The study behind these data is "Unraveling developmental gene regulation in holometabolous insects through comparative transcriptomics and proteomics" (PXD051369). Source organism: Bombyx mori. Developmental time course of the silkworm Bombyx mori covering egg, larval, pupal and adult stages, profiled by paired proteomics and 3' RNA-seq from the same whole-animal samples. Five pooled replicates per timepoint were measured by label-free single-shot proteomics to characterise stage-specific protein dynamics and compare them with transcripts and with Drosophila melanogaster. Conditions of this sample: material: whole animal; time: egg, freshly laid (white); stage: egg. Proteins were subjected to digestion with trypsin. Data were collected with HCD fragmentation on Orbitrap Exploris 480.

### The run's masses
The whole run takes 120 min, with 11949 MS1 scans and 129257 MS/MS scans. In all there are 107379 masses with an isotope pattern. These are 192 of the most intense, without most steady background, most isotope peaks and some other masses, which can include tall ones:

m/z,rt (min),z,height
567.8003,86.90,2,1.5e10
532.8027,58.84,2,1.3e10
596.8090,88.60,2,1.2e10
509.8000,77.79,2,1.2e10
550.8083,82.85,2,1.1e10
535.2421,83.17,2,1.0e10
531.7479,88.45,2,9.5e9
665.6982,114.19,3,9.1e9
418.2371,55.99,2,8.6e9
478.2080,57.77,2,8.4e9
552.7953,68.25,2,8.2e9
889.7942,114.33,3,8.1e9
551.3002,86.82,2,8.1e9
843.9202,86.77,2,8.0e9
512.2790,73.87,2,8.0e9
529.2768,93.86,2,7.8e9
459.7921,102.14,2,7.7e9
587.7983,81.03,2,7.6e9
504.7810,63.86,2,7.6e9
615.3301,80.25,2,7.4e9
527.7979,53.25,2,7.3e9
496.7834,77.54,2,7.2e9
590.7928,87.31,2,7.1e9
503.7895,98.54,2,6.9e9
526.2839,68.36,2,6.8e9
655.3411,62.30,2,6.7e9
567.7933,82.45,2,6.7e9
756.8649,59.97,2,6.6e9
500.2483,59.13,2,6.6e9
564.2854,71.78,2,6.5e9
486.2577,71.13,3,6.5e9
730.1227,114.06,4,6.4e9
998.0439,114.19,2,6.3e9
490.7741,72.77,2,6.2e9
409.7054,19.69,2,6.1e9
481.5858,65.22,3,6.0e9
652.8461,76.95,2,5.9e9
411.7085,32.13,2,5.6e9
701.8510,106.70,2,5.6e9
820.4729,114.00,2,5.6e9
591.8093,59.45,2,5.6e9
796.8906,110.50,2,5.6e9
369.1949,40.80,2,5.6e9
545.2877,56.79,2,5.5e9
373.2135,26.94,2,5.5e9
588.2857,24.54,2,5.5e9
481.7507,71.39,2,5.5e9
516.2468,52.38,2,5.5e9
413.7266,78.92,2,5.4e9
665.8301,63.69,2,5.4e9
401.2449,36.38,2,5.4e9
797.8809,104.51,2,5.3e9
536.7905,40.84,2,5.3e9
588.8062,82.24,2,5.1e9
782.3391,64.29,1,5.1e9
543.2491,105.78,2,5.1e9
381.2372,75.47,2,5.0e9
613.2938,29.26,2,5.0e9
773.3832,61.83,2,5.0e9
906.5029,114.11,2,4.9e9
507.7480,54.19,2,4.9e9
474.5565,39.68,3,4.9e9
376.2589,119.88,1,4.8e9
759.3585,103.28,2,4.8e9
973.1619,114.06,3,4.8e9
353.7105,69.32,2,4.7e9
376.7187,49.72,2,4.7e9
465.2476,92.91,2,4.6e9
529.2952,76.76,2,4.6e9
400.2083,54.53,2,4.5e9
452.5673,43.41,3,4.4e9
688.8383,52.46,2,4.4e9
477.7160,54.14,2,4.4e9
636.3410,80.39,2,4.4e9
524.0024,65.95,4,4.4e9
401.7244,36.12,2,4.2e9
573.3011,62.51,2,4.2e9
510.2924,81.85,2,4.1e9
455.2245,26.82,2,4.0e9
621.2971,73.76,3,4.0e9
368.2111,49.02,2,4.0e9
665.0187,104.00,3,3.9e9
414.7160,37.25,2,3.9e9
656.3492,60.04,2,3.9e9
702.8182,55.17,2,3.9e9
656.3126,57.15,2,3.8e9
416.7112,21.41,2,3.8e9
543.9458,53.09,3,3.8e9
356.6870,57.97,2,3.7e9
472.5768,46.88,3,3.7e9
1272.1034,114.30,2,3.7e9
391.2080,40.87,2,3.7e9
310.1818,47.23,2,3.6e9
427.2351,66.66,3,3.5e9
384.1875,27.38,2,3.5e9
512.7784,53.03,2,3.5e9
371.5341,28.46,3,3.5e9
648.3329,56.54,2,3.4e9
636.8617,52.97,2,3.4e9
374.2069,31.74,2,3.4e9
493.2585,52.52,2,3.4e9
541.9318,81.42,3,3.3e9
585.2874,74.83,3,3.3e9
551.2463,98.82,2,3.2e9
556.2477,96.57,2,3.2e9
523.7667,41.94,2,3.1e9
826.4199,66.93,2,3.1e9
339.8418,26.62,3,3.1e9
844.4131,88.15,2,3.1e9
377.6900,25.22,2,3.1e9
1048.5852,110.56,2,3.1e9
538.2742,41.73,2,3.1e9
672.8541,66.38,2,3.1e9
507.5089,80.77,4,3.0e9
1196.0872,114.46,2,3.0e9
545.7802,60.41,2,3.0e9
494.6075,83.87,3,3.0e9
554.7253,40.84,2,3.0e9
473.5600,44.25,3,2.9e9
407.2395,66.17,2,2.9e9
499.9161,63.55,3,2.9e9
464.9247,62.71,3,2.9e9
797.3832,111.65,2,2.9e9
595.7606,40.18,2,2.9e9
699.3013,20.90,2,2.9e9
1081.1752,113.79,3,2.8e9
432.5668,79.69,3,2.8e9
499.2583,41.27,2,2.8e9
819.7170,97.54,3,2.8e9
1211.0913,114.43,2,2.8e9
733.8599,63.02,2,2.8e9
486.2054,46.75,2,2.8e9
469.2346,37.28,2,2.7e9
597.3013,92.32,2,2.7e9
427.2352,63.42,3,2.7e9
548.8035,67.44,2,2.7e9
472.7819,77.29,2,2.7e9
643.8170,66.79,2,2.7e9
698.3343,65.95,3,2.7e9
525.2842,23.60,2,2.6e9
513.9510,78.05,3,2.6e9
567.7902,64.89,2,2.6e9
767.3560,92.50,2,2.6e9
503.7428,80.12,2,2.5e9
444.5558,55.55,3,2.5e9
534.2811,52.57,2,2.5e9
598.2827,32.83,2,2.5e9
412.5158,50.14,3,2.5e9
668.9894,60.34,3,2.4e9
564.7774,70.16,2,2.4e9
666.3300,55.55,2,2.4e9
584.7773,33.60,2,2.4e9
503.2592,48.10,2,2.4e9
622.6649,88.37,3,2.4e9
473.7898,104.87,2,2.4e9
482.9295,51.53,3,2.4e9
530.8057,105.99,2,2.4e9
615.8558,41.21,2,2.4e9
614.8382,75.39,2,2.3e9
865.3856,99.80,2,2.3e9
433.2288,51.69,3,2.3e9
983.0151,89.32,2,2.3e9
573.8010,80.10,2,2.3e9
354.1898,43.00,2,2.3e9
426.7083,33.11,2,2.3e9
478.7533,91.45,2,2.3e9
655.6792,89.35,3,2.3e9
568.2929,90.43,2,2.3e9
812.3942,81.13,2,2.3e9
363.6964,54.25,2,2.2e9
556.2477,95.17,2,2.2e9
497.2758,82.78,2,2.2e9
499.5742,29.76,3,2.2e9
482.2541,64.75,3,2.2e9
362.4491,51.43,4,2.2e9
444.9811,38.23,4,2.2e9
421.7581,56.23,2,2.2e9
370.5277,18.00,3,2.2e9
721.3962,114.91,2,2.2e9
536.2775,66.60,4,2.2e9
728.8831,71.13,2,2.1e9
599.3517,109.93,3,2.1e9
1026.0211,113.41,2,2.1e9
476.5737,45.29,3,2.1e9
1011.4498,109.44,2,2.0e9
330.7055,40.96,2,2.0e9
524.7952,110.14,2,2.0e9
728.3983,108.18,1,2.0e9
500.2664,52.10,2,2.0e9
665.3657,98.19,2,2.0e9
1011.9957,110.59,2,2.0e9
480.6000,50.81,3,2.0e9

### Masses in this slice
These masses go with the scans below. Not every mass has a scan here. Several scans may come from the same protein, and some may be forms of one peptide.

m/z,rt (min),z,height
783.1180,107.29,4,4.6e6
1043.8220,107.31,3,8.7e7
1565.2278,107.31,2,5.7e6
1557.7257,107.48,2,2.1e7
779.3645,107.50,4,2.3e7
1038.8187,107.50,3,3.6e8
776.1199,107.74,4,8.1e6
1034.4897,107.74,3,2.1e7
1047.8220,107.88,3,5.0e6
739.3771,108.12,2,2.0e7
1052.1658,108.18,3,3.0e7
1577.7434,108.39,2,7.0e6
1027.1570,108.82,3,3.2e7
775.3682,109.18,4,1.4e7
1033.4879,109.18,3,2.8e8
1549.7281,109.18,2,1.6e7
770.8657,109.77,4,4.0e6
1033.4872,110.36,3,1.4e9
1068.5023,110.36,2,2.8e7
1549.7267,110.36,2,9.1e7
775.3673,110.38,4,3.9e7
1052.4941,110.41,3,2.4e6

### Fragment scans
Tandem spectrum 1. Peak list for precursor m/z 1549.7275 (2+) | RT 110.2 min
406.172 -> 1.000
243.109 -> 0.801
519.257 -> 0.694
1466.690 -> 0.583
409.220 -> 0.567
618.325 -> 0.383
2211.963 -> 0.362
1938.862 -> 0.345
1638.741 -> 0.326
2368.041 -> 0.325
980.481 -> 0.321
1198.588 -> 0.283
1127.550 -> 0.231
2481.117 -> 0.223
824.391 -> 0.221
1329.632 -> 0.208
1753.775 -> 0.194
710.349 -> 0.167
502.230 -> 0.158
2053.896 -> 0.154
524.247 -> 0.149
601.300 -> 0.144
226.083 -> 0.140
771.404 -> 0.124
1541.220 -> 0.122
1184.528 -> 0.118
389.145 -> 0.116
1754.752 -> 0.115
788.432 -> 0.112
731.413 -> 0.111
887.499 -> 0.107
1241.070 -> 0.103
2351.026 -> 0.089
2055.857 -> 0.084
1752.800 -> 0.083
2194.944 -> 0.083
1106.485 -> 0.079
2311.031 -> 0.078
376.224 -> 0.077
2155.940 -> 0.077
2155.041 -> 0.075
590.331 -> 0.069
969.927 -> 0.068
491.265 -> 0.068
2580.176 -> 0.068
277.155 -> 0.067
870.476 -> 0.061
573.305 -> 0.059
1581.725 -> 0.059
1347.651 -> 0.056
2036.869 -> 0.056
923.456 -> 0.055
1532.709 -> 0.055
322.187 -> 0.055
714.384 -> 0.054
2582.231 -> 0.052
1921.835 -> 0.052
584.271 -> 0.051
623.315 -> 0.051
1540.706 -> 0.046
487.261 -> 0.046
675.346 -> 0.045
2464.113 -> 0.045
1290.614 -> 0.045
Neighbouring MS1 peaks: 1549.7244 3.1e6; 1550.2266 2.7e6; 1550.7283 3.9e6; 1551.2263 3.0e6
Explained peaks:
- y2, 322.187
- y3, 409.220
- y4, 524.247
- y5, 623.315
- y6, 710.349
- y7, 824.391
- y8, 923.456
- y9, 980.481
- y10, 1127.550
- y11, 1198.588
- y12, 1329.632
- y13, 1466.690
- y14, 1581.725
- y15, 1638.741
- y16, 1752.800
- y17, 1938.862
- y17^2+, 969.927
- y18, 2053.896
- y20, 2211.963
- y20^2+, 1106.485
- y21, 2311.031
- y22, 2368.041
- y22^2+, 1184.528
- y23, 2481.117
- y23^2+, 1241.070
- y24, 2580.176
- y24^2+, 1290.614
- b2, 243.109
- b3, 406.172
- b4, 519.257
- b5, 618.325
- b6, 731.413
- b7, 788.432
- b8, 887.499
- y17-NH3, 1921.835
- y18-NH3, 2036.869
- y20-NH3, 2194.944
- y22-NH3, 2351.026
- y23-NH3, 2464.113
- b2-NH3, 226.083
- b3-NH3, 389.145
- b4-NH3, 502.230
- b5-NH3, 601.300
- b6-NH3, 714.384
- b7-NH3, 771.404
- b8-NH3, 870.476
- a4, 491.265
- a5, 590.331
- prec-H2O^2+, 1540.706
- prec-NH3^2+, 1541.220
- internal YL, 277.155
- internal YLV, 376.224
Best candidate: NQYLVLGVGTN[Deamidated]WNGDHMAFGVNSVDSFR
Reliability: high
Close rivals: NQYLVLGVGTNWN[Deamidated]GDHMAFGVNSVDSFR [very low]

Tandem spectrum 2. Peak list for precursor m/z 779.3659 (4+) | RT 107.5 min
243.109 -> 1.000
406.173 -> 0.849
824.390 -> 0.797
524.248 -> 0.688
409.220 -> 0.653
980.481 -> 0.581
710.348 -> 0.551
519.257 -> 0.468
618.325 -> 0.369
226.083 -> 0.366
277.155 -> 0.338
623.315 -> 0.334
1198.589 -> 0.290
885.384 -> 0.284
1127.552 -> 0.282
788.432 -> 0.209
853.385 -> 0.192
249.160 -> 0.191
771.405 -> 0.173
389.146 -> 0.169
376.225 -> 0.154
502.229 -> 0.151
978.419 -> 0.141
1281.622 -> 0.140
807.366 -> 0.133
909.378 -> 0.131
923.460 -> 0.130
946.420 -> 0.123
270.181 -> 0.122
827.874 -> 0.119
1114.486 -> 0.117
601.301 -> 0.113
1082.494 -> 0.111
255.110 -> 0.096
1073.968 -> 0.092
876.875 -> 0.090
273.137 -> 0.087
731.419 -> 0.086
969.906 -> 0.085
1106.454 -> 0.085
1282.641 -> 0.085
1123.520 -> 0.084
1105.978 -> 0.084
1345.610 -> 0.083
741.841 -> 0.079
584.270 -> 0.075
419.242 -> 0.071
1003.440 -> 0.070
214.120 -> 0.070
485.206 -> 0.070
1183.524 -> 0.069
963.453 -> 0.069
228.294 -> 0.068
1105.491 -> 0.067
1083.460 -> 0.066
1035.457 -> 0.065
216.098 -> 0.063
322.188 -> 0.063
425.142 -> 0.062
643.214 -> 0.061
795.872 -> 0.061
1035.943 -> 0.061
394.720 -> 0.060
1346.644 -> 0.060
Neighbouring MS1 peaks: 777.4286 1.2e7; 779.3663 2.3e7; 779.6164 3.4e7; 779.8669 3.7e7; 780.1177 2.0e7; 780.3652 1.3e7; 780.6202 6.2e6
Relative to scan 1, the neutral mass is about 15.99 Da heavier. Recurring here: that scan's y4, y5, y6, y7, y8, y9, y10 and y11. Moved by the same mass, divided by the ion's charge: scan 1's y20^2+ to 1114.486.
Explained peaks:
- y2, 322.188
- y3, 409.220
- y4, 524.248
- y5, 623.315
- y6, 710.348
- y7, 824.390
- y8, 923.460
- y9, 980.481
- y10, 1127.552
- y11, 1198.589
- y13^2+, 741.841
- y15^2+, 827.874
- y16^2+, 885.384
- y17^2+, 978.419
- y20^2+, 1114.486
- b2, 243.109
- b3, 406.173
- b4, 519.257
- b5, 618.325
- b7, 788.432
- y7-NH3, 807.366
- y9-NH3, 963.453
- y12-CH4SO, 1281.622
- y15-CH4SO^2+, 795.872
- y16-CH4SO^2+, 853.385
- y16-NH3^2+, 876.875
- y17-CH4SO^2+, 946.420
- y17-NH3^2+, 969.906
- y22-H2O^2+, 1183.524
- b2-NH3, 226.083
- b3-NH3, 389.146
- b4-NH3, 502.229
- b5-NH3, 601.301
- b7-NH3, 771.405
- internal VN, 214.120
- internal TN, 216.098
- internal YL-CO, 249.160
- internal VLG, 270.181
- internal YL, 277.155
- internal YLV, 376.225
- internal N[Deamidated]GDH, 425.142
Best candidate: NQYLVLGVGTNWN[Deamidated]GDHM[Oxidation]AFGVNSVDSFR
Reliability: high
Close rivals: NQYLVLGVGTNWN[Deamidated]GDH[Oxidation]MAFGVNSVDSFR [very low]

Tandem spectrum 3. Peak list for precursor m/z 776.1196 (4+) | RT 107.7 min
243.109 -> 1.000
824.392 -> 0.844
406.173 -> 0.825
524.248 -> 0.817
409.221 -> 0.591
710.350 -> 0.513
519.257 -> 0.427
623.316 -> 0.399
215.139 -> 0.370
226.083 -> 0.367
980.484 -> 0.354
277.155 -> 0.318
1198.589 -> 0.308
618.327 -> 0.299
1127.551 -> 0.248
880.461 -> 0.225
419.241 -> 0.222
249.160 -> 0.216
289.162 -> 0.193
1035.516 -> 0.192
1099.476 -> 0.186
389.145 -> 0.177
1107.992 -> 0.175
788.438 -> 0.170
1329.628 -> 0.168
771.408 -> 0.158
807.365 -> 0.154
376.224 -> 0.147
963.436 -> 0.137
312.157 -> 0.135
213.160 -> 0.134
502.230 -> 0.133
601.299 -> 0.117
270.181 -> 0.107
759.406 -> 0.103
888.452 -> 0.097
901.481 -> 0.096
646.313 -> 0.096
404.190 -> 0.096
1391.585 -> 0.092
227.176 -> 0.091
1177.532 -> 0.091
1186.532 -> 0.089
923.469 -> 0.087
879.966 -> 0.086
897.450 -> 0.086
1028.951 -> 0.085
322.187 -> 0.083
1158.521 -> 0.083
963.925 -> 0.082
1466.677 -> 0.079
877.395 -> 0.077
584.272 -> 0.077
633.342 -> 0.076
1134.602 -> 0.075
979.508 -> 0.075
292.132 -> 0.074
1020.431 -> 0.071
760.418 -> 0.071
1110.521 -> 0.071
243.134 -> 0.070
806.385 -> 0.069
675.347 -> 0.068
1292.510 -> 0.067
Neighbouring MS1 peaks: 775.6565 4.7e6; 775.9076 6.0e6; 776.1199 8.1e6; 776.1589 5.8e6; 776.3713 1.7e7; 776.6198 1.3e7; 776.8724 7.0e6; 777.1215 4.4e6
Relative to scan 1, this peptide measures about 3.01 Da heavier. The peaks in common include scan 1's y6, y7, y8, y9, y10, y11, y12 and y13. Moved by the same mass, divided by the ion's charge: that scan's y20^2+ to 1107.992.
Explained peaks:
- y2, 322.187
- y3, 409.221
- y4, 524.248
- y5, 623.316
- y6, 710.350
- y7, 824.392
- y8, 923.469
- y9, 980.484
- y10, 1127.551
- y11, 1198.589
- y12, 1329.628
- y13, 1466.677
- y18^2+, 1028.951
- y20^2+, 1107.992
- b2, 243.109
- b3, 406.173
- b4, 519.257
- b5, 618.327
- b7, 788.438
- y7-H2O, 806.385
- y7-NH3, 807.365
- y7-NH3^2+, 404.190
- y10-NH3, 1110.521
- y18-NH3^2+, 1020.431
- y20-NH3^2+, 1099.476
- b2-NH3, 226.083
- b3-NH3, 389.145
- b4-NH3, 502.230
- b5-NH3, 601.299
- b7-NH3, 771.408
- internal LV, 213.160
- internal YL-CO, 249.160
- internal VLG, 270.181
- internal YL, 277.155
- internal QY, 292.132
- internal YLV, 376.224
Best candidate: NQYLVLGVGTNW[Trp->Kynurenin]NGDHMAFGVNSVDSFR
Reliability: high
Close rivals: nothing close

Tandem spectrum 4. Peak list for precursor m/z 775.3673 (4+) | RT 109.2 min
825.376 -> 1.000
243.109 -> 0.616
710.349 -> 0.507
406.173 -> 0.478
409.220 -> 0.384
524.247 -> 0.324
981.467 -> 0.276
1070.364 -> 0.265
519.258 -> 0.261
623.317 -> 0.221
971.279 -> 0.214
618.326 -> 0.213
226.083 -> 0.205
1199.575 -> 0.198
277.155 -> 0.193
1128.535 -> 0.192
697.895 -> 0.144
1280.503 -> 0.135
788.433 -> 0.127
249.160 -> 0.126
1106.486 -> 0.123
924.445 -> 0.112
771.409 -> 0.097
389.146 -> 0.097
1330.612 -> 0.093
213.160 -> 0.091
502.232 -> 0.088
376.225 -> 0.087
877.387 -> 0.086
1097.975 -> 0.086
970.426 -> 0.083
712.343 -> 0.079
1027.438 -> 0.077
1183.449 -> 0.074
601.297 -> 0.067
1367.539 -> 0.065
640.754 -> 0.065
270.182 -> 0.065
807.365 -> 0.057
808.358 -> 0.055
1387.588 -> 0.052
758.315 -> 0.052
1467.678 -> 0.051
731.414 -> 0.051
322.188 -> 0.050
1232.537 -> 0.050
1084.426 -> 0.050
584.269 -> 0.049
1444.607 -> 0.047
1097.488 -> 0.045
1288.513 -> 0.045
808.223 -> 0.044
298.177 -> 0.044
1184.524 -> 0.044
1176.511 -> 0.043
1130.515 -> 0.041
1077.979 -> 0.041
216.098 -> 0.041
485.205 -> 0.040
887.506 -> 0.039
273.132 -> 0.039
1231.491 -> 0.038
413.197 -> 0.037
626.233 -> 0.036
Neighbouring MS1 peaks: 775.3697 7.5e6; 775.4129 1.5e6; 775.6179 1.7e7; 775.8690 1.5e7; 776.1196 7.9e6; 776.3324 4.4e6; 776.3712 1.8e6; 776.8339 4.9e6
The same neutral mass as scan 1, at another charge. A modification may sit on another residue here, which would move the fragments between the two sites. Recurring here: that scan's b8, y2, y3, y4, y5, y6, y20^2+ and y22^2+.
Explained peaks:
- y2, 322.188
- y3, 409.220
- y4, 524.247
- y5, 623.317
- y6, 710.349
- y7, 825.376
- y8, 924.445
- y9, 981.467
- y10, 1128.535
- y11, 1199.575
- y12, 1330.612
- y13, 1467.678
- y16^2+, 877.387
- y17^2+, 970.426
- y18^2+, 1027.438
- y19^2+, 1077.979
- y20^2+, 1106.486
- y22^2+, 1184.524
- b2, 243.109
- b3, 406.173
- b4, 519.258
- b5, 618.326
- b6, 731.414
- b7, 788.433
- b8, 887.506
- y7-H2O, 807.365
- y20-NH3^2+, 1097.975
- b2-NH3, 226.083
- b3-NH3, 389.146
- b4-NH3, 502.232
- b5-NH3, 601.297
- b7-NH3, 771.409
- internal LV, 213.160
- internal TN, 216.098
- internal YL-CO, 249.160
- internal VLG, 270.182
- internal YL, 277.155
- internal YLV, 376.225
Best candidate: NQYLVLGVGTNWNGDHMAFGVN[Deamidated]SVDSFR
Reliability: very high
Close rivals: nothing close

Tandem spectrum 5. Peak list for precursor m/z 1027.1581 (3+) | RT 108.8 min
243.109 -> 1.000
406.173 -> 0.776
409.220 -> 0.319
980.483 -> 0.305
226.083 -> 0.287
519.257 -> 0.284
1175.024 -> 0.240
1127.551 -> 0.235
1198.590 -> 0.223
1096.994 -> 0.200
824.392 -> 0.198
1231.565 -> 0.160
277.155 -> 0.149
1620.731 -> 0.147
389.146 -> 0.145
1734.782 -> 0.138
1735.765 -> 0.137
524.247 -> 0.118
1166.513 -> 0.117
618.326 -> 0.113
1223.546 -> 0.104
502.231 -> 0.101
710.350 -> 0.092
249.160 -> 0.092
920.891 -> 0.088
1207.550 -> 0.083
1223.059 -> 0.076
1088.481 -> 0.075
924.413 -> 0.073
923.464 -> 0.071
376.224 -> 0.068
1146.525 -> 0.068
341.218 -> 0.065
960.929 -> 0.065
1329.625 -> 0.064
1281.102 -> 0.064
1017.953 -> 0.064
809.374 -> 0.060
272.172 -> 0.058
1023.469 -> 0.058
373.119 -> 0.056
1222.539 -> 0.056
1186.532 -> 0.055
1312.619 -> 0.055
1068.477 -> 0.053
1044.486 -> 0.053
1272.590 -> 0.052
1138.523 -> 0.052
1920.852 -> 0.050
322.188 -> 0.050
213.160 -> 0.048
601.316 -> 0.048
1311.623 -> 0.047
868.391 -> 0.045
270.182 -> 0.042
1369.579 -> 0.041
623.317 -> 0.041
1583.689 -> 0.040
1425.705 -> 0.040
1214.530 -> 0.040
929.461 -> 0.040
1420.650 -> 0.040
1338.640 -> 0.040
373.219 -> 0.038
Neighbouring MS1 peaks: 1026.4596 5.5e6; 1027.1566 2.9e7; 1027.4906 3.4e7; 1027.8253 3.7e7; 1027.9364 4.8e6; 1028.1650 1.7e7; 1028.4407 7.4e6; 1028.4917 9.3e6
Against scan 4, the neutral mass is about 18.99 Da lighter. Shared peaks include that scan's b3, b4, b5, y2, y3, y4, y5 and y6. Moved by the same mass, divided by the ion's charge: scan 4's y17^2+ to 960.929, y18^2+ to 1017.953, y19^2+ to 1068.477, y20^2+ to 1096.994, y22^2+ to 1175.024.
Explained peaks:
- y2, 322.188
- y3, 409.220
- y4, 524.247
- y5, 623.317
- y6, 710.350
- y7, 824.392
- y8, 923.464
- y9, 980.483
- y10, 1127.551
- y11, 1198.590
- y12, 1329.625
- y15, 1620.731
- y16, 1734.782
- y17, 1920.852
- y17^2+, 960.929
- y18^2+, 1017.953
- y19^2+, 1068.477
- y20^2+, 1096.994
- y21^2+, 1146.525
- y22^2+, 1175.024
- y23^2+, 1231.565
- y24^2+, 1281.102
- b2, 243.109
- b3, 406.173
- b4, 519.257
- b5, 618.326
- y12-H2O, 1311.623
- y12-NH3, 1312.619
- y20-NH3^2+, 1088.481
- y22-NH3^2+, 1166.513
- y23-NH3^2+, 1223.059
- y24-NH3^2+, 1272.590
- b2-NH3, 226.083
- b3-NH3, 389.146
- b4-NH3, 502.231
- internal LV, 213.160
- internal YL-CO, 249.160
- internal VLG, 270.182
- internal YL, 277.155
- internal YLV, 376.224
Best candidate: NQYLVLGVGTNWNGD[Dehydrated]HMAFGVNSVDSFR
Reliability: high
Close rivals: nothing close

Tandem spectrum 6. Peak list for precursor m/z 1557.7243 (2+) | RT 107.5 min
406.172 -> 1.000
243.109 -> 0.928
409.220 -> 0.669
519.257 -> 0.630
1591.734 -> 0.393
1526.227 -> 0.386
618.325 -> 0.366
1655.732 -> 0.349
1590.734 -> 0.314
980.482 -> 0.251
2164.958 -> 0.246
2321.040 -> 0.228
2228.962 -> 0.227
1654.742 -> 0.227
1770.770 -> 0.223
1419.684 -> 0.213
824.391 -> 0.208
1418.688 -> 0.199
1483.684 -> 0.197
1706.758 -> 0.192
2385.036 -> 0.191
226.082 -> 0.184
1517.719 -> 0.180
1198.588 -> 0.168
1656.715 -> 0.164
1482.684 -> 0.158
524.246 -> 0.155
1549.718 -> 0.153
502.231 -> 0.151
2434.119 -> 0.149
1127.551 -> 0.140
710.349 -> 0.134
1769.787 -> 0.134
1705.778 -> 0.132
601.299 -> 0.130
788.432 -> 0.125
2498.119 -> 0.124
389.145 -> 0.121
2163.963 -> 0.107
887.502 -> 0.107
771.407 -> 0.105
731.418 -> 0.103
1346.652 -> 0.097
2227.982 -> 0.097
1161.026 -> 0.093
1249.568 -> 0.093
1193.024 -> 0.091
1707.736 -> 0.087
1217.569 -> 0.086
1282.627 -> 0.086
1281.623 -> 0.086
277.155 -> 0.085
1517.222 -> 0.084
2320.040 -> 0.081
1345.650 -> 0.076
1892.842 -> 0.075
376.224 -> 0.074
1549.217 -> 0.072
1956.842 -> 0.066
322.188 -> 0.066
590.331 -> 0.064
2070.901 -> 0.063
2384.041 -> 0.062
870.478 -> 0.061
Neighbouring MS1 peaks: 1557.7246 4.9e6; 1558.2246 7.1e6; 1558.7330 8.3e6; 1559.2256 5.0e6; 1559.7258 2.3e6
Same neutral mass as scan 2, at another charge and at about the same time. Recurring here: scan 2's y2, y3, y4, y6, y7, y9, y10 and y11.
Explained peaks:
- y2, 322.188
- y3, 409.220
- y4, 524.246
- y6, 710.349
- y7, 824.391
- y9, 980.482
- y10, 1127.551
- y11, 1198.588
- y13, 1482.684
- y15, 1654.742
- y22, 2384.041
- b2, 243.109
- b3, 406.172
- b4, 519.257
- b5, 618.325
- b7, 788.432
- b8, 887.502
- y12-CH4SO, 1281.623
- y13-CH4SO, 1418.688
- y15-CH4SO, 1590.734
- y20-CH4SO, 2163.963
- y22-CH4SO, 2320.040
- b2-NH3, 226.082
- b3-NH3, 389.145
- b4-NH3, 502.231
- b5-NH3, 601.299
- b7-NH3, 771.407
- b8-NH3, 870.478
- a5, 590.331
- prec-NH3^2+, 1549.217
- internal YL, 277.155
- internal YLV, 376.224
- y12-CH4SO 13C, 1282.627
- y13-CH4SO 13C, 1419.684
- y13 13C, 1483.684
- prec-NH3^2+ 13C, 1549.718
- y15-CH4SO 13C, 1591.734
- y15 13C, 1655.732
- y20-CH4SO 13C, 2164.958
Best candidate: NQYLVLGVGTNWN[Deamidated]GDHM[Oxidation]AFGVNSVDSFR
Reliability: high
Close rivals: NQYLVLGVGTNWN[Deamidated]GDH[Oxidation]MAFGVNSVDSFR [very low]

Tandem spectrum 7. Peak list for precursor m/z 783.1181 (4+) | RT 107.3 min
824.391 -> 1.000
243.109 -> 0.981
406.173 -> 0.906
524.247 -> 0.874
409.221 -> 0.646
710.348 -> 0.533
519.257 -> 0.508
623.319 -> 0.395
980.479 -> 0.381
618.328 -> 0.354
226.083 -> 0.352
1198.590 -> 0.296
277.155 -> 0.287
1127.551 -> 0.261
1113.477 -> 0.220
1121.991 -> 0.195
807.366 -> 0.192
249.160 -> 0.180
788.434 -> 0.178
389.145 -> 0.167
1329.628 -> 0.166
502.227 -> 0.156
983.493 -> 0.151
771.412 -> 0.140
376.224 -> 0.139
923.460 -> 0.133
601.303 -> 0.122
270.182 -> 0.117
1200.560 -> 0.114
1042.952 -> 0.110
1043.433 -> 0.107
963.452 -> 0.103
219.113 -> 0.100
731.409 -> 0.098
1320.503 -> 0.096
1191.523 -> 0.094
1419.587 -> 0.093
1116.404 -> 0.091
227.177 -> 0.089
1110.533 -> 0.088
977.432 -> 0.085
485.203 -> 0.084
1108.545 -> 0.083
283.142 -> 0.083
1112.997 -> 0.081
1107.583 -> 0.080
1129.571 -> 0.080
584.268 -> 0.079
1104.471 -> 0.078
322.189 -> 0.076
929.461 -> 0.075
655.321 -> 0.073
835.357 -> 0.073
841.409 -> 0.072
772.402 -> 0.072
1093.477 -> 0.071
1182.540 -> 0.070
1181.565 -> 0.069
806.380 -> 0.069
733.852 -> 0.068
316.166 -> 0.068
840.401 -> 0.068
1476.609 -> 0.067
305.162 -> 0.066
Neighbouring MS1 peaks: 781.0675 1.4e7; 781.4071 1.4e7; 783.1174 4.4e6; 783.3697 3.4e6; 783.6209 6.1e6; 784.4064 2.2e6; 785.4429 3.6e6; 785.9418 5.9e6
Compared with scan 3, the neutral mass is about 27.99 Da heavier. Shared peaks include that scan's y5, y6, y7, y8, y9, y10, y11 and y12. Shifted by that mass, divided by the ion's charge: scan 3's y18^2+ to 1042.952, y20^2+ to 1121.991.
Explained peaks:
- y2, 322.189
- y3, 409.221
- y4, 524.247
- y5, 623.319
- y6, 710.348
- y7, 824.391
- y8, 923.460
- y9, 980.479
- y10, 1127.551
- y11, 1198.590
- y12, 1329.628
- y13^2+, 733.852
- y18^2+, 1042.952
- y19^2+, 1093.477
- y20^2+, 1121.991
- b2, 243.109
- b3, 406.173
- b4, 519.257
- b5, 618.328
- b6, 731.409
- b7, 788.434
- y2-NH3, 305.162
- y7-H2O, 806.380
- y7-NH3, 807.366
- y9-NH3, 963.452
- y10-NH3, 1110.533
- y11-NH3, 1181.565
- y20-NH3^2+, 1113.477
- y22-NH3^2+, 1191.523
- b2-NH3, 226.083
- b3-NH3, 389.145
- b4-NH3, 502.227
- b5-NH3, 601.303
- b7-NH3, 771.412
- internal AF, 219.113
- internal YL-CO, 249.160
- internal VLG, 270.182
- internal YL, 277.155
- internal YLV, 376.224
Best candidate: NQYLVLGVGTNW[Dioxidation]NGDHMAFGVNSVDSFR
Reliability: high
Close rivals: nothing close

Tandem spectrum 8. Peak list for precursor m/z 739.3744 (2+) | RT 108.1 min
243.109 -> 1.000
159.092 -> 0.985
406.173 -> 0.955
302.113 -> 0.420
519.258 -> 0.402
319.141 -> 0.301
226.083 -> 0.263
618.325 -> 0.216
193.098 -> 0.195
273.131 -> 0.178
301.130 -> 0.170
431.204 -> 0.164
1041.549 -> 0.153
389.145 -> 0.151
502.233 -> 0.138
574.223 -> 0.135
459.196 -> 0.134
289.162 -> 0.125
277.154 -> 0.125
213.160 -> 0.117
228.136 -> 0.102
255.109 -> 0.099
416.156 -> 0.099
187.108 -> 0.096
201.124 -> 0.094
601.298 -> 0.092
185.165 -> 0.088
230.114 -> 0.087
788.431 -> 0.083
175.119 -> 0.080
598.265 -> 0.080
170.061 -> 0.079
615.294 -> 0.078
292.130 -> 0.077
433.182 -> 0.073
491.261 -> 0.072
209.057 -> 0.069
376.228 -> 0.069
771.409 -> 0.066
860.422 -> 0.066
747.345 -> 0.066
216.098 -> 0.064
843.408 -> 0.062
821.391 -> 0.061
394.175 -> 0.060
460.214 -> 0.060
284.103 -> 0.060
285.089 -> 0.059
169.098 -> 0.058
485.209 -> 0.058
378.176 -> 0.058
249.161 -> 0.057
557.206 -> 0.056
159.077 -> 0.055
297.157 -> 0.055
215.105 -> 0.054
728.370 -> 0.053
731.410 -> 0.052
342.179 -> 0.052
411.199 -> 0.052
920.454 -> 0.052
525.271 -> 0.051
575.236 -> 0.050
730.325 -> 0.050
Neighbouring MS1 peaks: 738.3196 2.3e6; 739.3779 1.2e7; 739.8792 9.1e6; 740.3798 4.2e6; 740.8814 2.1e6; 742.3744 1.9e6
Against scan 5, the neutral mass is about 1601.72 Da lighter. Recurring here: scan 5's b2, b3, b4 and b5. Moved by the same mass: that scan's y17 to 319.141 (y2 here).
Explained peaks:
- y2, 319.141
- y3, 433.182
- y7, 747.345
- y8, 860.422
- b2, 243.109
- b3, 406.173
- b4, 519.258
- b5, 618.325
- b6, 731.410
- b7, 788.431
- y2-H2O, 301.130
- y2-NH3, 302.113
- y3-NH3, 416.156
- y5-NH3, 574.223
- y8-NH3, 843.408
- b2-NH3, 226.083
- b3-NH3, 389.145
- b4-NH3, 502.233
- b5-NH3, 601.298
- b7-NH3, 771.409
- a3, 378.176
- a4, 491.261
- internal GT, 159.077
- internal LV-CO, 185.165
- internal LV, 213.160
- internal TN, 216.098
- internal YL-CO, 249.161
- internal YL, 277.154
- internal QY, 292.130
- internal GTNW, 459.196
- imm. W, 159.092
Best candidate: NQYLVLGVGTNWN
Reliability: very high
Close rivals: nothing close

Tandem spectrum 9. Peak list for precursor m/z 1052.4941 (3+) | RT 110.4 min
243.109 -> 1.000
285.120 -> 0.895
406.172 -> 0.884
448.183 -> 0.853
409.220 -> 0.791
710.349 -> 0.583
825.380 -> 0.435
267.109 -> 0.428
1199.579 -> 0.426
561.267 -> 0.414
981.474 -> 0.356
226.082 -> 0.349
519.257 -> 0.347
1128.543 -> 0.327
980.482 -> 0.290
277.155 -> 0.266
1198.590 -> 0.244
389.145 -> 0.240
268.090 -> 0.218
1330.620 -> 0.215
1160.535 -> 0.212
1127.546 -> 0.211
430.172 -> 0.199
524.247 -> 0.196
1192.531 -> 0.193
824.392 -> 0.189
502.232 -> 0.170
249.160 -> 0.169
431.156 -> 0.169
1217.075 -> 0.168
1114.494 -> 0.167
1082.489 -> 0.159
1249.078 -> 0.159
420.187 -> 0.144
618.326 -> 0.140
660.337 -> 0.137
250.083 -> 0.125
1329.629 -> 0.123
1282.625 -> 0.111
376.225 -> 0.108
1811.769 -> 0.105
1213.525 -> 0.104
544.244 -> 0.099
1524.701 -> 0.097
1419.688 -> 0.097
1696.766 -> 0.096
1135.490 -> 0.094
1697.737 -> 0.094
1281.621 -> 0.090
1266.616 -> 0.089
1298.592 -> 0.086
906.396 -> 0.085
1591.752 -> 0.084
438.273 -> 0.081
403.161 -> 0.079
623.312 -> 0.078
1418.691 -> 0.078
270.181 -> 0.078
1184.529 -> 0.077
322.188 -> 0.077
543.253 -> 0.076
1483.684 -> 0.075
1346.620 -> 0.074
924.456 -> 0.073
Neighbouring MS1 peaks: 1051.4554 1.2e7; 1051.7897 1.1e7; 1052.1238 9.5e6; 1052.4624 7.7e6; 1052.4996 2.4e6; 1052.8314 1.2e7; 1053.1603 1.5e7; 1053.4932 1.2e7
Explained peaks: no assignments
Best candidate: no reliable match

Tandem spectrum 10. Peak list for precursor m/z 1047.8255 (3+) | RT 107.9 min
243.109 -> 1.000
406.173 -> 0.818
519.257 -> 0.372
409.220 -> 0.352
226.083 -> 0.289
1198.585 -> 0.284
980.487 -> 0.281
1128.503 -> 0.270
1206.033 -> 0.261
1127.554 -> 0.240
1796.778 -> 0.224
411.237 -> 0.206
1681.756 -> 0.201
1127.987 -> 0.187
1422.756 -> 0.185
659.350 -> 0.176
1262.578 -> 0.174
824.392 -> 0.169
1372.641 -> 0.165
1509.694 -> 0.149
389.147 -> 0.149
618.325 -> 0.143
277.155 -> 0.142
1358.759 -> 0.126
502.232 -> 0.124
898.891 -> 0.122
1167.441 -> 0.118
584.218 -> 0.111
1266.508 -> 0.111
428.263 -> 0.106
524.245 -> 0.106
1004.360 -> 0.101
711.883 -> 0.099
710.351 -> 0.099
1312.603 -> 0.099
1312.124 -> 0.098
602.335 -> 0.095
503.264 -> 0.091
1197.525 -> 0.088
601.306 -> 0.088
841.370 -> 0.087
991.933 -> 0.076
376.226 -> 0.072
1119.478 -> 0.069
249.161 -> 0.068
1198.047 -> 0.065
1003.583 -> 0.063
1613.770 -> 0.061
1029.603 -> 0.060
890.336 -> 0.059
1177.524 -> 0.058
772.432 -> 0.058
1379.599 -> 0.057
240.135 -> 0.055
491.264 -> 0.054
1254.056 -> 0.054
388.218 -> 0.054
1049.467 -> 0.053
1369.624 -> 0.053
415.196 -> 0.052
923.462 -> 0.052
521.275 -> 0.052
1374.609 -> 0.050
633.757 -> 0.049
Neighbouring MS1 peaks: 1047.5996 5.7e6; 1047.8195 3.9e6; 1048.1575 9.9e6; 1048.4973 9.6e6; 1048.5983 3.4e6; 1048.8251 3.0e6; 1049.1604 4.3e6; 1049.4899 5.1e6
Explained peaks: no assignments
Best candidate: no peptide assigned

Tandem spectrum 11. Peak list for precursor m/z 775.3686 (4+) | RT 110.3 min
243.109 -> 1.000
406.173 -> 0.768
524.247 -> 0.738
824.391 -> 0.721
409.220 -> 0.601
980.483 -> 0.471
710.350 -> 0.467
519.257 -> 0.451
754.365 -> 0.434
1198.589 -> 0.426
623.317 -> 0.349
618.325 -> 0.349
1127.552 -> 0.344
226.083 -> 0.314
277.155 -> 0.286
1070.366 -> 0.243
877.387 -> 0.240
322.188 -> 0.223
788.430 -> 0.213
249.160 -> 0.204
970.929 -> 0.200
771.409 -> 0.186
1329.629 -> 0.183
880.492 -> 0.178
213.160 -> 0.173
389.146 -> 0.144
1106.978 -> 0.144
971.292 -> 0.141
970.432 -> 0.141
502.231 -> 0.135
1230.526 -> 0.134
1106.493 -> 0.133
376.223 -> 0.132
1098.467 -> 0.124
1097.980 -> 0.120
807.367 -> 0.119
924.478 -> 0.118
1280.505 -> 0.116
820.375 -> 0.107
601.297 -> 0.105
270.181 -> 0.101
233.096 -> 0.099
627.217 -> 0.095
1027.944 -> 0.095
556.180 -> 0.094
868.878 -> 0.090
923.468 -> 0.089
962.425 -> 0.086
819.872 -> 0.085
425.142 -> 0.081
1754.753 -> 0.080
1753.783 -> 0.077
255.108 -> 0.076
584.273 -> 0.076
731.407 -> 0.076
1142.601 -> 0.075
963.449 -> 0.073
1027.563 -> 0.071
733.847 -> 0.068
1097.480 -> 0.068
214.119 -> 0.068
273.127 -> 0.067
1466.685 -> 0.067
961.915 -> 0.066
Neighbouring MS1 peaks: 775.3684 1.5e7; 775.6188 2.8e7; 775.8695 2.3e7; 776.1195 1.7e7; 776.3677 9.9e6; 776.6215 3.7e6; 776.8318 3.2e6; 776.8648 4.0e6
Same neutral mass as scan 1, in a different charge state and at about the same time. A modification may sit on another residue here, which would move the fragments between the two sites. The peaks in common include that scan's y6, y7, y8, y9, y10, y11, y12 and y13.
Explained peaks:
- y2, 322.188
- y3, 409.220
- y4, 524.247
- y5, 623.317
- y6, 710.350
- y7, 824.391
- y8, 923.468
- y9, 980.483
- y10, 1127.552
- y11, 1198.589
- y12, 1329.629
- y13, 1466.685
- y13^2+, 733.847
- y15^2+, 819.872
- y16^2+, 877.387
- y17^2+, 970.432
- b2, 243.109
- b3, 406.173
- b4, 519.257
- b5, 618.325
- b6, 731.407
- b7, 788.430
- y7-NH3, 807.367
- y9-NH3, 963.449
- y16-NH3^2+, 868.878
- y17-NH3^2+, 961.915
- y20-H2O^2+, 1097.480
- b2-NH3, 226.083
- b3-NH3, 389.146
- b4-NH3, 502.231
- b5-NH3, 601.297
- b7-NH3, 771.409
- b10-H2O, 1027.563
- internal LV, 213.160
- internal VN, 214.119
- internal YL-CO, 249.160
- internal VLG, 270.181
- internal YL, 277.155
- internal YLV, 376.223
- internal N[Deamidated]GDH, 425.142
- y15^2+ 13C, 820.375
- y17-NH3^2+ 13C, 962.425
- y17^2+ 13C, 970.929
- y20-H2O^2+ 13C, 1097.980
Best candidate: NQYLVLGVGTNWN[Deamidated]GDHMAFGVNSVDSFR
Reliability: very high
Close rivals: nothing close

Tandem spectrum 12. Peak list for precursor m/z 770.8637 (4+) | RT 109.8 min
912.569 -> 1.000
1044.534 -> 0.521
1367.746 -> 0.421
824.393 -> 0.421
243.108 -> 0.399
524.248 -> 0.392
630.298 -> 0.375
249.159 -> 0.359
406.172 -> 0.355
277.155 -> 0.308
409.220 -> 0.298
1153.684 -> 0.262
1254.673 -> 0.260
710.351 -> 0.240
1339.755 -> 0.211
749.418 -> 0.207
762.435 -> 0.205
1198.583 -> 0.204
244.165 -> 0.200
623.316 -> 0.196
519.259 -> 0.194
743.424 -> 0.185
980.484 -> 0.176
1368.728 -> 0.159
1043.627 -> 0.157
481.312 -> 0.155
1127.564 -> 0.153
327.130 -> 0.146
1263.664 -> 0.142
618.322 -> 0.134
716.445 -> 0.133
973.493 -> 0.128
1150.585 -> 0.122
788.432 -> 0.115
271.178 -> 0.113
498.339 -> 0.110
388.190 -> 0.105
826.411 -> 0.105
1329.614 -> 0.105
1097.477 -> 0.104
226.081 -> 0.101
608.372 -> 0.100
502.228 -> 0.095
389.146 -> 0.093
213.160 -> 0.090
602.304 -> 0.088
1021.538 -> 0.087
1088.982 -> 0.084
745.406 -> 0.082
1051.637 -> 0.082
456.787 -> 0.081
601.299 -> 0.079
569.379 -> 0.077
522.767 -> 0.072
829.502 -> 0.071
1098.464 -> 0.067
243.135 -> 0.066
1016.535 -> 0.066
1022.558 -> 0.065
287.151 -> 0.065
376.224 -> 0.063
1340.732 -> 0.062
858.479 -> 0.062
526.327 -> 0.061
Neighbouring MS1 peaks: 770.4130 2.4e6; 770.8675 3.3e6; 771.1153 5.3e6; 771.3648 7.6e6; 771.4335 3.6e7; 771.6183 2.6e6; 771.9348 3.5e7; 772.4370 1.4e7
Explained peaks:
- y3, 409.220
- y4, 524.248
- y5, 623.316
- y6, 710.351
- y7, 824.393
- y9, 980.484
- y10, 1127.564
- y11, 1198.583
- y12, 1329.614
- y20^2+, 1097.477
- b2, 243.108
- b3, 406.172
- b4, 519.259
- b5, 618.322
- b7, 788.432
- b2-NH3, 226.081
- b3-NH3, 389.146
- b4-NH3, 502.228
- b5-NH3, 601.299
- internal YLV, 376.224
Best candidate: NQYLVLGVGTNWN[Ammonia-loss]GDHMAFGVNSVDSFR
Reliability: very low
Close rivals: NQYLVLGVGTN[Ammonia-loss]WNGDHMAFGVNSVDSFR [very low]

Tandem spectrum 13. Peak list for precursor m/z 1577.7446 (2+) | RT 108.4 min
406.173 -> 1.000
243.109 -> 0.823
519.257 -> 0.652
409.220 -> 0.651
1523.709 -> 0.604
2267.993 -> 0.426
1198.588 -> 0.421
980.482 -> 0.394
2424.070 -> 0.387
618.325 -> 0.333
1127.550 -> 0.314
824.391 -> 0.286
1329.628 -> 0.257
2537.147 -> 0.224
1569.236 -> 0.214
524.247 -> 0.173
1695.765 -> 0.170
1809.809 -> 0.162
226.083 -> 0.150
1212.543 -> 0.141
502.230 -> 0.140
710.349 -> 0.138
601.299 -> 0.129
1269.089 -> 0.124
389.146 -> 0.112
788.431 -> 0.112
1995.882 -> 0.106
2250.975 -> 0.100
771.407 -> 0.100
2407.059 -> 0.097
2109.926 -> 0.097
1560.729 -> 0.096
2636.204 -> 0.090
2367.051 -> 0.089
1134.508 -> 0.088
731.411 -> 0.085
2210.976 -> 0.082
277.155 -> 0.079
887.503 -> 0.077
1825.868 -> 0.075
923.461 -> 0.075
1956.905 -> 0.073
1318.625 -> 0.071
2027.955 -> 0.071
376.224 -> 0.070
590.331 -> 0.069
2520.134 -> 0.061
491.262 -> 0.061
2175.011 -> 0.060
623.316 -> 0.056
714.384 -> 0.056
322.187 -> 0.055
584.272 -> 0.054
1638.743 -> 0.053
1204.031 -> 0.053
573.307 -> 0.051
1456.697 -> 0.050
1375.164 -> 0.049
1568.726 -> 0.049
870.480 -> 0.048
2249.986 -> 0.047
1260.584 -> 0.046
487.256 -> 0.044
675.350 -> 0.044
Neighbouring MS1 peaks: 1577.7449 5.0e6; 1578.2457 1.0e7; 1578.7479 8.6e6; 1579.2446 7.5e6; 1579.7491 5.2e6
Against scan 7, the neutral mass is about 25.03 Da heavier. Recurring here: that scan's y5, y6, y7, y8, y9, y10, y11 and y12. Moved by the same mass, divided by the ion's charge: scan 7's y20^2+ to 1134.508.
Explained peaks:
- y2, 322.187
- y3, 409.220
- y4, 524.247
- y5, 623.316
- y6, 710.349
- y7, 824.391
- y8, 923.461
- y9, 980.482
- y10, 1127.550
- y11, 1198.588
- y12, 1329.628
- y13, 1523.709
- y14, 1638.743
- y15, 1695.765
- y16, 1809.809
- y17, 1995.882
- y18, 2109.926
- y19, 2210.976
- y20, 2267.993
- y20^2+, 1134.508
- y21, 2367.051
- y22, 2424.070
- y22^2+, 1212.543
- y23, 2537.147
- y23^2+, 1269.089
- y24^2+, 1318.625
- y25^2+, 1375.164
- y26^2+, 1456.697
- b2, 243.109
- b3, 406.173
- b4, 519.257
- b5, 618.325
- b6, 731.411
- b7, 788.431
- b8, 887.503
- b16, 1825.868
- b17, 1956.905
- b18, 2027.955
- b19, 2175.011
- y20-H2O, 2249.986
- y20-NH3, 2250.975
- y22-NH3, 2407.059
- y22-NH3^2+, 1204.031
- y23-NH3, 2520.134
- y23-NH3^2+, 1260.584
- b2-NH3, 226.083
- b3-NH3, 389.146
- b4-NH3, 502.230
- b5-NH3, 601.299
- b6-NH3, 714.384
- b7-NH3, 771.407
- b8-NH3, 870.480
- a4, 491.262
- a5, 590.331
- prec-NH3^2+, 1569.236
- internal YL, 277.155
- internal YLV, 376.224
Best candidate: NQYLVLGVGTNWNGDH[Carbamidomethyl]MAFGVNSVDSFR
Reliability: high
Close rivals: nothing close

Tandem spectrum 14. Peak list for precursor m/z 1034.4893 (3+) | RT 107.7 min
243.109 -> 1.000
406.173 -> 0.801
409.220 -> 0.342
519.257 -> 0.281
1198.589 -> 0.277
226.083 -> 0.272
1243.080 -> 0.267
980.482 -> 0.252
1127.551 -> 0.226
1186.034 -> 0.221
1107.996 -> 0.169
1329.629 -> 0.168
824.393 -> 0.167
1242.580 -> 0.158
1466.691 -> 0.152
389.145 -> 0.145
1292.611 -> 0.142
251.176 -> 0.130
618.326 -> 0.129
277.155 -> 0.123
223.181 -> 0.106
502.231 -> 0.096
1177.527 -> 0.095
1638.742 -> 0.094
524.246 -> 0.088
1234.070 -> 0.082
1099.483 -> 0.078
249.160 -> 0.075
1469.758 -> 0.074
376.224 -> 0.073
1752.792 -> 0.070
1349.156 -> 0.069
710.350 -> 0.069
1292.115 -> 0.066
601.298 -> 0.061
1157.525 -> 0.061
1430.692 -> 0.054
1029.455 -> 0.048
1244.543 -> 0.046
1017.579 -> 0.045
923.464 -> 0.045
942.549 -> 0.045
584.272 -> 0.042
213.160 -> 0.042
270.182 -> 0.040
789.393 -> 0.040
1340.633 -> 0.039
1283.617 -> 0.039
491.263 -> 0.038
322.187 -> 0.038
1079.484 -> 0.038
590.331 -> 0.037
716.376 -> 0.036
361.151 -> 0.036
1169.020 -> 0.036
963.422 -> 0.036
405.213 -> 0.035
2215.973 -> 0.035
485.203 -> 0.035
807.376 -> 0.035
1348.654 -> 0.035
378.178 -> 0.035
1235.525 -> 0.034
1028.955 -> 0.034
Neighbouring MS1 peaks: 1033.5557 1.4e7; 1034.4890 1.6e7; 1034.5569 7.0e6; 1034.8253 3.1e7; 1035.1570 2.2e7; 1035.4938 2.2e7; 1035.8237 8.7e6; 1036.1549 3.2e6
Same neutral mass as scan 3, in a different charge state and at about the same time. Shared peaks include that scan's y8, y9, y10, y11, y12, y13, y18^2+ and y20^2+.
Explained peaks:
- y2, 322.187
- y3, 409.220
- y4, 524.246
- y6, 710.350
- y7, 824.393
- y8, 923.464
- y9, 980.482
- y10, 1127.551
- y11, 1198.589
- y12, 1329.629
- y13, 1466.691
- y15, 1638.742
- y16, 1752.792
- y18^2+, 1028.955
- y19^2+, 1079.484
- y20^2+, 1107.996
- y21^2+, 1157.525
- y22^2+, 1186.034
- y23^2+, 1242.580
- y24^2+, 1292.115
- y25^2+, 1348.654
- b2, 243.109
- b3, 406.173
- b4, 519.257
- b5, 618.326
- y7-NH3, 807.376
- y17-NH3^2+, 963.422
- y20-NH3^2+, 1099.483
- y22-NH3^2+, 1177.527
- y23-NH3^2+, 1234.070
- b2-NH3, 226.083
- b3-NH3, 389.145
- b4-NH3, 502.231
- b5-NH3, 601.298
- a3, 378.178
- a4, 491.263
- a5, 590.331
- internal LV, 213.160
- internal YL-CO, 249.160
- internal VLG, 270.182
- internal YL, 277.155
- internal YLV, 376.224
- internal QYL, 405.213
- y18^2+ 13C, 1029.455
- y23^2+ 13C, 1243.080
- y24^2+ 13C, 1292.611
- y25^2+ 13C, 1349.156
Best candidate: NQYLVLGVGTNW[Trp->Kynurenin]NGDHMAFGVNSVDSFR
Reliability: high
Close rivals: nothing close

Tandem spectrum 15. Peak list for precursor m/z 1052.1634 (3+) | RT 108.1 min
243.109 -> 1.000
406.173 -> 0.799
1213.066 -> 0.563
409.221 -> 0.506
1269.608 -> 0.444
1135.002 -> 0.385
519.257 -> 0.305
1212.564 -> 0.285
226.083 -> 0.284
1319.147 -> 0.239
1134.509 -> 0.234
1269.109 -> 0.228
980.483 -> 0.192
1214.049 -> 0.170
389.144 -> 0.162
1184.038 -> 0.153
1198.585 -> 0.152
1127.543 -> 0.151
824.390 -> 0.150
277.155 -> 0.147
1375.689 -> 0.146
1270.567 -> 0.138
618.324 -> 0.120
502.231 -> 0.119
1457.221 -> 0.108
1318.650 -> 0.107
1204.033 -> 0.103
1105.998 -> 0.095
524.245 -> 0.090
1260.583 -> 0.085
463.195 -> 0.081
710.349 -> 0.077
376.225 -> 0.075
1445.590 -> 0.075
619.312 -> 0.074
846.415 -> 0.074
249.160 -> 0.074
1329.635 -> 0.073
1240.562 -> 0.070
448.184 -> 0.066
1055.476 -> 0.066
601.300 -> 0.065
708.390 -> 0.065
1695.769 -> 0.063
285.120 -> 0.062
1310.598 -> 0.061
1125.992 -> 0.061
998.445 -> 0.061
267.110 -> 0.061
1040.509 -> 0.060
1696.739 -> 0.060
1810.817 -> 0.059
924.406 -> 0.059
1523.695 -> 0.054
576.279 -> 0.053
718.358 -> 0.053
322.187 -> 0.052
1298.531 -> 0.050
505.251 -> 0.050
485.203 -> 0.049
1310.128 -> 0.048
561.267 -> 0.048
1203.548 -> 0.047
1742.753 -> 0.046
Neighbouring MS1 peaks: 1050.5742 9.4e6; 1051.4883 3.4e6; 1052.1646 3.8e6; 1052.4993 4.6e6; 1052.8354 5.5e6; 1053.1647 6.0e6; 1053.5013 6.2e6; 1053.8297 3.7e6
The same neutral mass as scan 13, in a different charge state and at about the same time. Recurring here: scan 13's y10, y11, y12, y13, y15, y20^2+, y22^2+ and y23^2+.
Explained peaks:
- y2, 322.187
- y3, 409.221
- y4, 524.245
- y6, 710.349
- y7, 824.390
- y9, 980.483
- y10, 1127.543
- y11, 1198.585
- y12, 1329.635
- y13, 1523.695
- y15, 1695.769
- y17^2+, 998.445
- y18^2+, 1055.476
- y19^2+, 1105.998
- y20^2+, 1134.509
- y21^2+, 1184.038
- y22^2+, 1212.564
- y23^2+, 1269.109
- b2, 243.109
- b3, 406.173
- b4, 519.257
- b5, 618.324
- y20-NH3^2+, 1125.992
- y22-H2O^2+, 1203.548
- y22-NH3^2+, 1204.033
- y23-NH3^2+, 1260.583
- y24-NH3^2+, 1310.128
- b2-NH3, 226.083
- b3-NH3, 389.144
- b4-NH3, 502.231
- b5-NH3, 601.300
- b22-H2O^2+, 1214.049
- internal YL-CO, 249.160
- internal YL, 277.155
- internal YLV, 376.225
- y20^2+ 13C, 1135.002
- y22^2+ 13C, 1213.066
- y23^2+ 13C, 1269.608
Best candidate: NQYLVLGVGTNWNGDH[Carbamidomethyl]MAFGVNSVDSFR
Reliability: moderate
Close rivals: NQYLVLGVGTNWNGD[Carbamidomethyl]HMAFGVNSVDSFR [very low]

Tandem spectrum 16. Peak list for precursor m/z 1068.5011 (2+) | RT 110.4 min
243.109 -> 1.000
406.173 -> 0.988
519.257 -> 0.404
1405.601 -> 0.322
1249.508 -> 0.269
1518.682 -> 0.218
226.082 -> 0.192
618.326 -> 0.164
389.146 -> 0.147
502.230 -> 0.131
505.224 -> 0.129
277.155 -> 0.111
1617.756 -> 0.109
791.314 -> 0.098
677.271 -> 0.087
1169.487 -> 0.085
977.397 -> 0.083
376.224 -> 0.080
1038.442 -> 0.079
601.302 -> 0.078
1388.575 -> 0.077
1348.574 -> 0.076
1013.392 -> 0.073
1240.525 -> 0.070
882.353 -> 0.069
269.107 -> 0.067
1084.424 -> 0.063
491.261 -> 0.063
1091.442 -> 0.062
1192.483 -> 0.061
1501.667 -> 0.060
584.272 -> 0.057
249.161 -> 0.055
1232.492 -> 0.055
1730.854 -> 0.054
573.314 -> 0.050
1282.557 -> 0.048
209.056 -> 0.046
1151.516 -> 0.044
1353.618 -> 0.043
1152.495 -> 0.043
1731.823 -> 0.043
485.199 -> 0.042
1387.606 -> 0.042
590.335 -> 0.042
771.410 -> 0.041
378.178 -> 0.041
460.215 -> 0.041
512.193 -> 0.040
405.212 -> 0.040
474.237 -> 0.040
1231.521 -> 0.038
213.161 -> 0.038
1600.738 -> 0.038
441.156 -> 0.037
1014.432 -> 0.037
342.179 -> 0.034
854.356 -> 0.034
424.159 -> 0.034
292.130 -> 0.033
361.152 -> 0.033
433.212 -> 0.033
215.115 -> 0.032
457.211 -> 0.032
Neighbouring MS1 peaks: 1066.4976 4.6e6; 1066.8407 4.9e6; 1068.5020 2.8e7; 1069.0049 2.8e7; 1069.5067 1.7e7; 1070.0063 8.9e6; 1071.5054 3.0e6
Relative to scan 8, this peptide measures about 658.25 Da heavier. The peaks in common include scan 8's b2, b3, b4 and b5. Shifted by that mass: that scan's y2 to 977.397 (y8 here), y3 to 1091.442 (y9 here), y7 to 1405.601 (y13 here), y8 to 1518.682 (y14 here).
Explained peaks:
- y4, 505.224
- y6, 677.271
- y7, 791.314
- y8, 977.397
- y9, 1091.442
- y10, 1192.483
- y11, 1249.508
- y12, 1348.574
- y13, 1405.601
- y14, 1518.682
- y15, 1617.756
- y16, 1730.854
- b2, 243.109
- b3, 406.173
- b4, 519.257
- b5, 618.326
- y11-NH3, 1232.492
- y13-NH3, 1388.575
- y14-NH3, 1501.667
- y15-NH3, 1600.738
- b2-NH3, 226.082
- b3-NH3, 389.146
- b4-NH3, 502.230
- b5-NH3, 601.302
- b7-NH3, 771.410
- a2, 215.115
- a3, 378.178
- a4, 491.261
- a5, 590.335
- internal LV, 213.161
- internal YL-CO, 249.161
- internal HM, 269.107
- internal YL, 277.155
- internal QY, 292.130
- internal YLV, 376.224
- internal QYL, 405.212
- internal NGDH, 424.159
- internal GDHM, 441.156
Best candidate: NQYLVLGVGTNWNGDHMAF
Reliability: very high
Close rivals: nothing close

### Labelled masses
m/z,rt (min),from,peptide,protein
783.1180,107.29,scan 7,NQYLVLGVGTNW[Dioxidation]NGDHMAFGVNSVDSFR,LP3 (or a close relative)
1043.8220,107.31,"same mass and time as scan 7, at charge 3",NQYLVLGVGTNW[Dioxidation]NGDHMAFGVNSVDSFR,LP3 (or a close relative)
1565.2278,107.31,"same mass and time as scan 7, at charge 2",NQYLVLGVGTNW[Dioxidation]NGDHMAFGVNSVDSFR,LP3 (or a close relative)
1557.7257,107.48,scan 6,NQYLVLGVGTNWN[Deamidated]GDHM[Oxidation]AFGVNSVDSFR (site uncertain),LP3 (or a close relative)
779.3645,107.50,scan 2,NQYLVLGVGTNWN[Deamidated]GDHM[Oxidation]AFGVNSVDSFR (site uncertain),LP3 (or a close relative)
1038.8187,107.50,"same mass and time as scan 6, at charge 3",NQYLVLGVGTNWN[Deamidated]GDHM[Oxidation]AFGVNSVDSFR (site uncertain),LP3 (or a close relative)
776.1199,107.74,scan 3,NQYLVLGVGTNW[Trp->Kynurenin]NGDHMAFGVNSVDSFR,LP3 (or a close relative)
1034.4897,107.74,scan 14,NQYLVLGVGTNW[Trp->Kynurenin]NGDHMAFGVNSVDSFR,LP3 (or a close relative)
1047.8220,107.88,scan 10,unlabelled,-
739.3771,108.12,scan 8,NQYLVLGVGTNWN,LP3 (or a close relative)
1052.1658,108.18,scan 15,NQYLVLGVGTNWNGDH[Carbamidomethyl]MAFGVNSVDSFR (site uncertain),LP3 (or a close relative)
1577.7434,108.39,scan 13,NQYLVLGVGTNWNGDH[Carbamidomethyl]MAFGVNSVDSFR,LP3 (or a close relative)
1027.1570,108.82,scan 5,NQYLVLGVGTNWNGD[Dehydrated]HMAFGVNSVDSFR,LP3 (or a close relative)
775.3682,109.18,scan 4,NQYLVLGVGTNWNGDHMAFGVN[Deamidated]SVDSFR,LP3 (or a close relative)
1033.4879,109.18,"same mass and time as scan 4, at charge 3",NQYLVLGVGTNWNGDHMAFGVN[Deamidated]SVDSFR,LP3 (or a close relative)
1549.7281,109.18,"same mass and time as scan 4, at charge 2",NQYLVLGVGTNWNGDHMAFGVN[Deamidated]SVDSFR,LP3 (or a close relative)
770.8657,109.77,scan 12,NQYLVLGVGTNWN[Ammonia-loss]GDHMAFGVNSVDSFR (only a guess),"LP3 (or a close relative), if the peptide is right"
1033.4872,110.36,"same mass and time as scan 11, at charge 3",NQYLVLGVGTNWN[Deamidated]GDHMAFGVNSVDSFR,LP3 (or a close relative)
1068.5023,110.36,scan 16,NQYLVLGVGTNWNGDHMAF,LP3 (or a close relative)
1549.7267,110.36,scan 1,NQYLVLGVGTN[Deamidated]WNGDHMAFGVNSVDSFR (site uncertain),LP3 (or a close relative)
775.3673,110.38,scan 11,NQYLVLGVGTNWN[Deamidated]GDHMAFGVNSVDSFR,LP3 (or a close relative)
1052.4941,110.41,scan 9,unlabelled,-

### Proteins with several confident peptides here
- Scans 1, 2, 3, 4, 5, 6, 7, 8, 11, 13, 14, 15 and 16: 3 peptides of Low molecular mass lipoprotein 3 (LP3, Q00802). These scans cover residues 167-194 of its 256 residues. Each could also come from a close relative. Scan 12 may belong here too.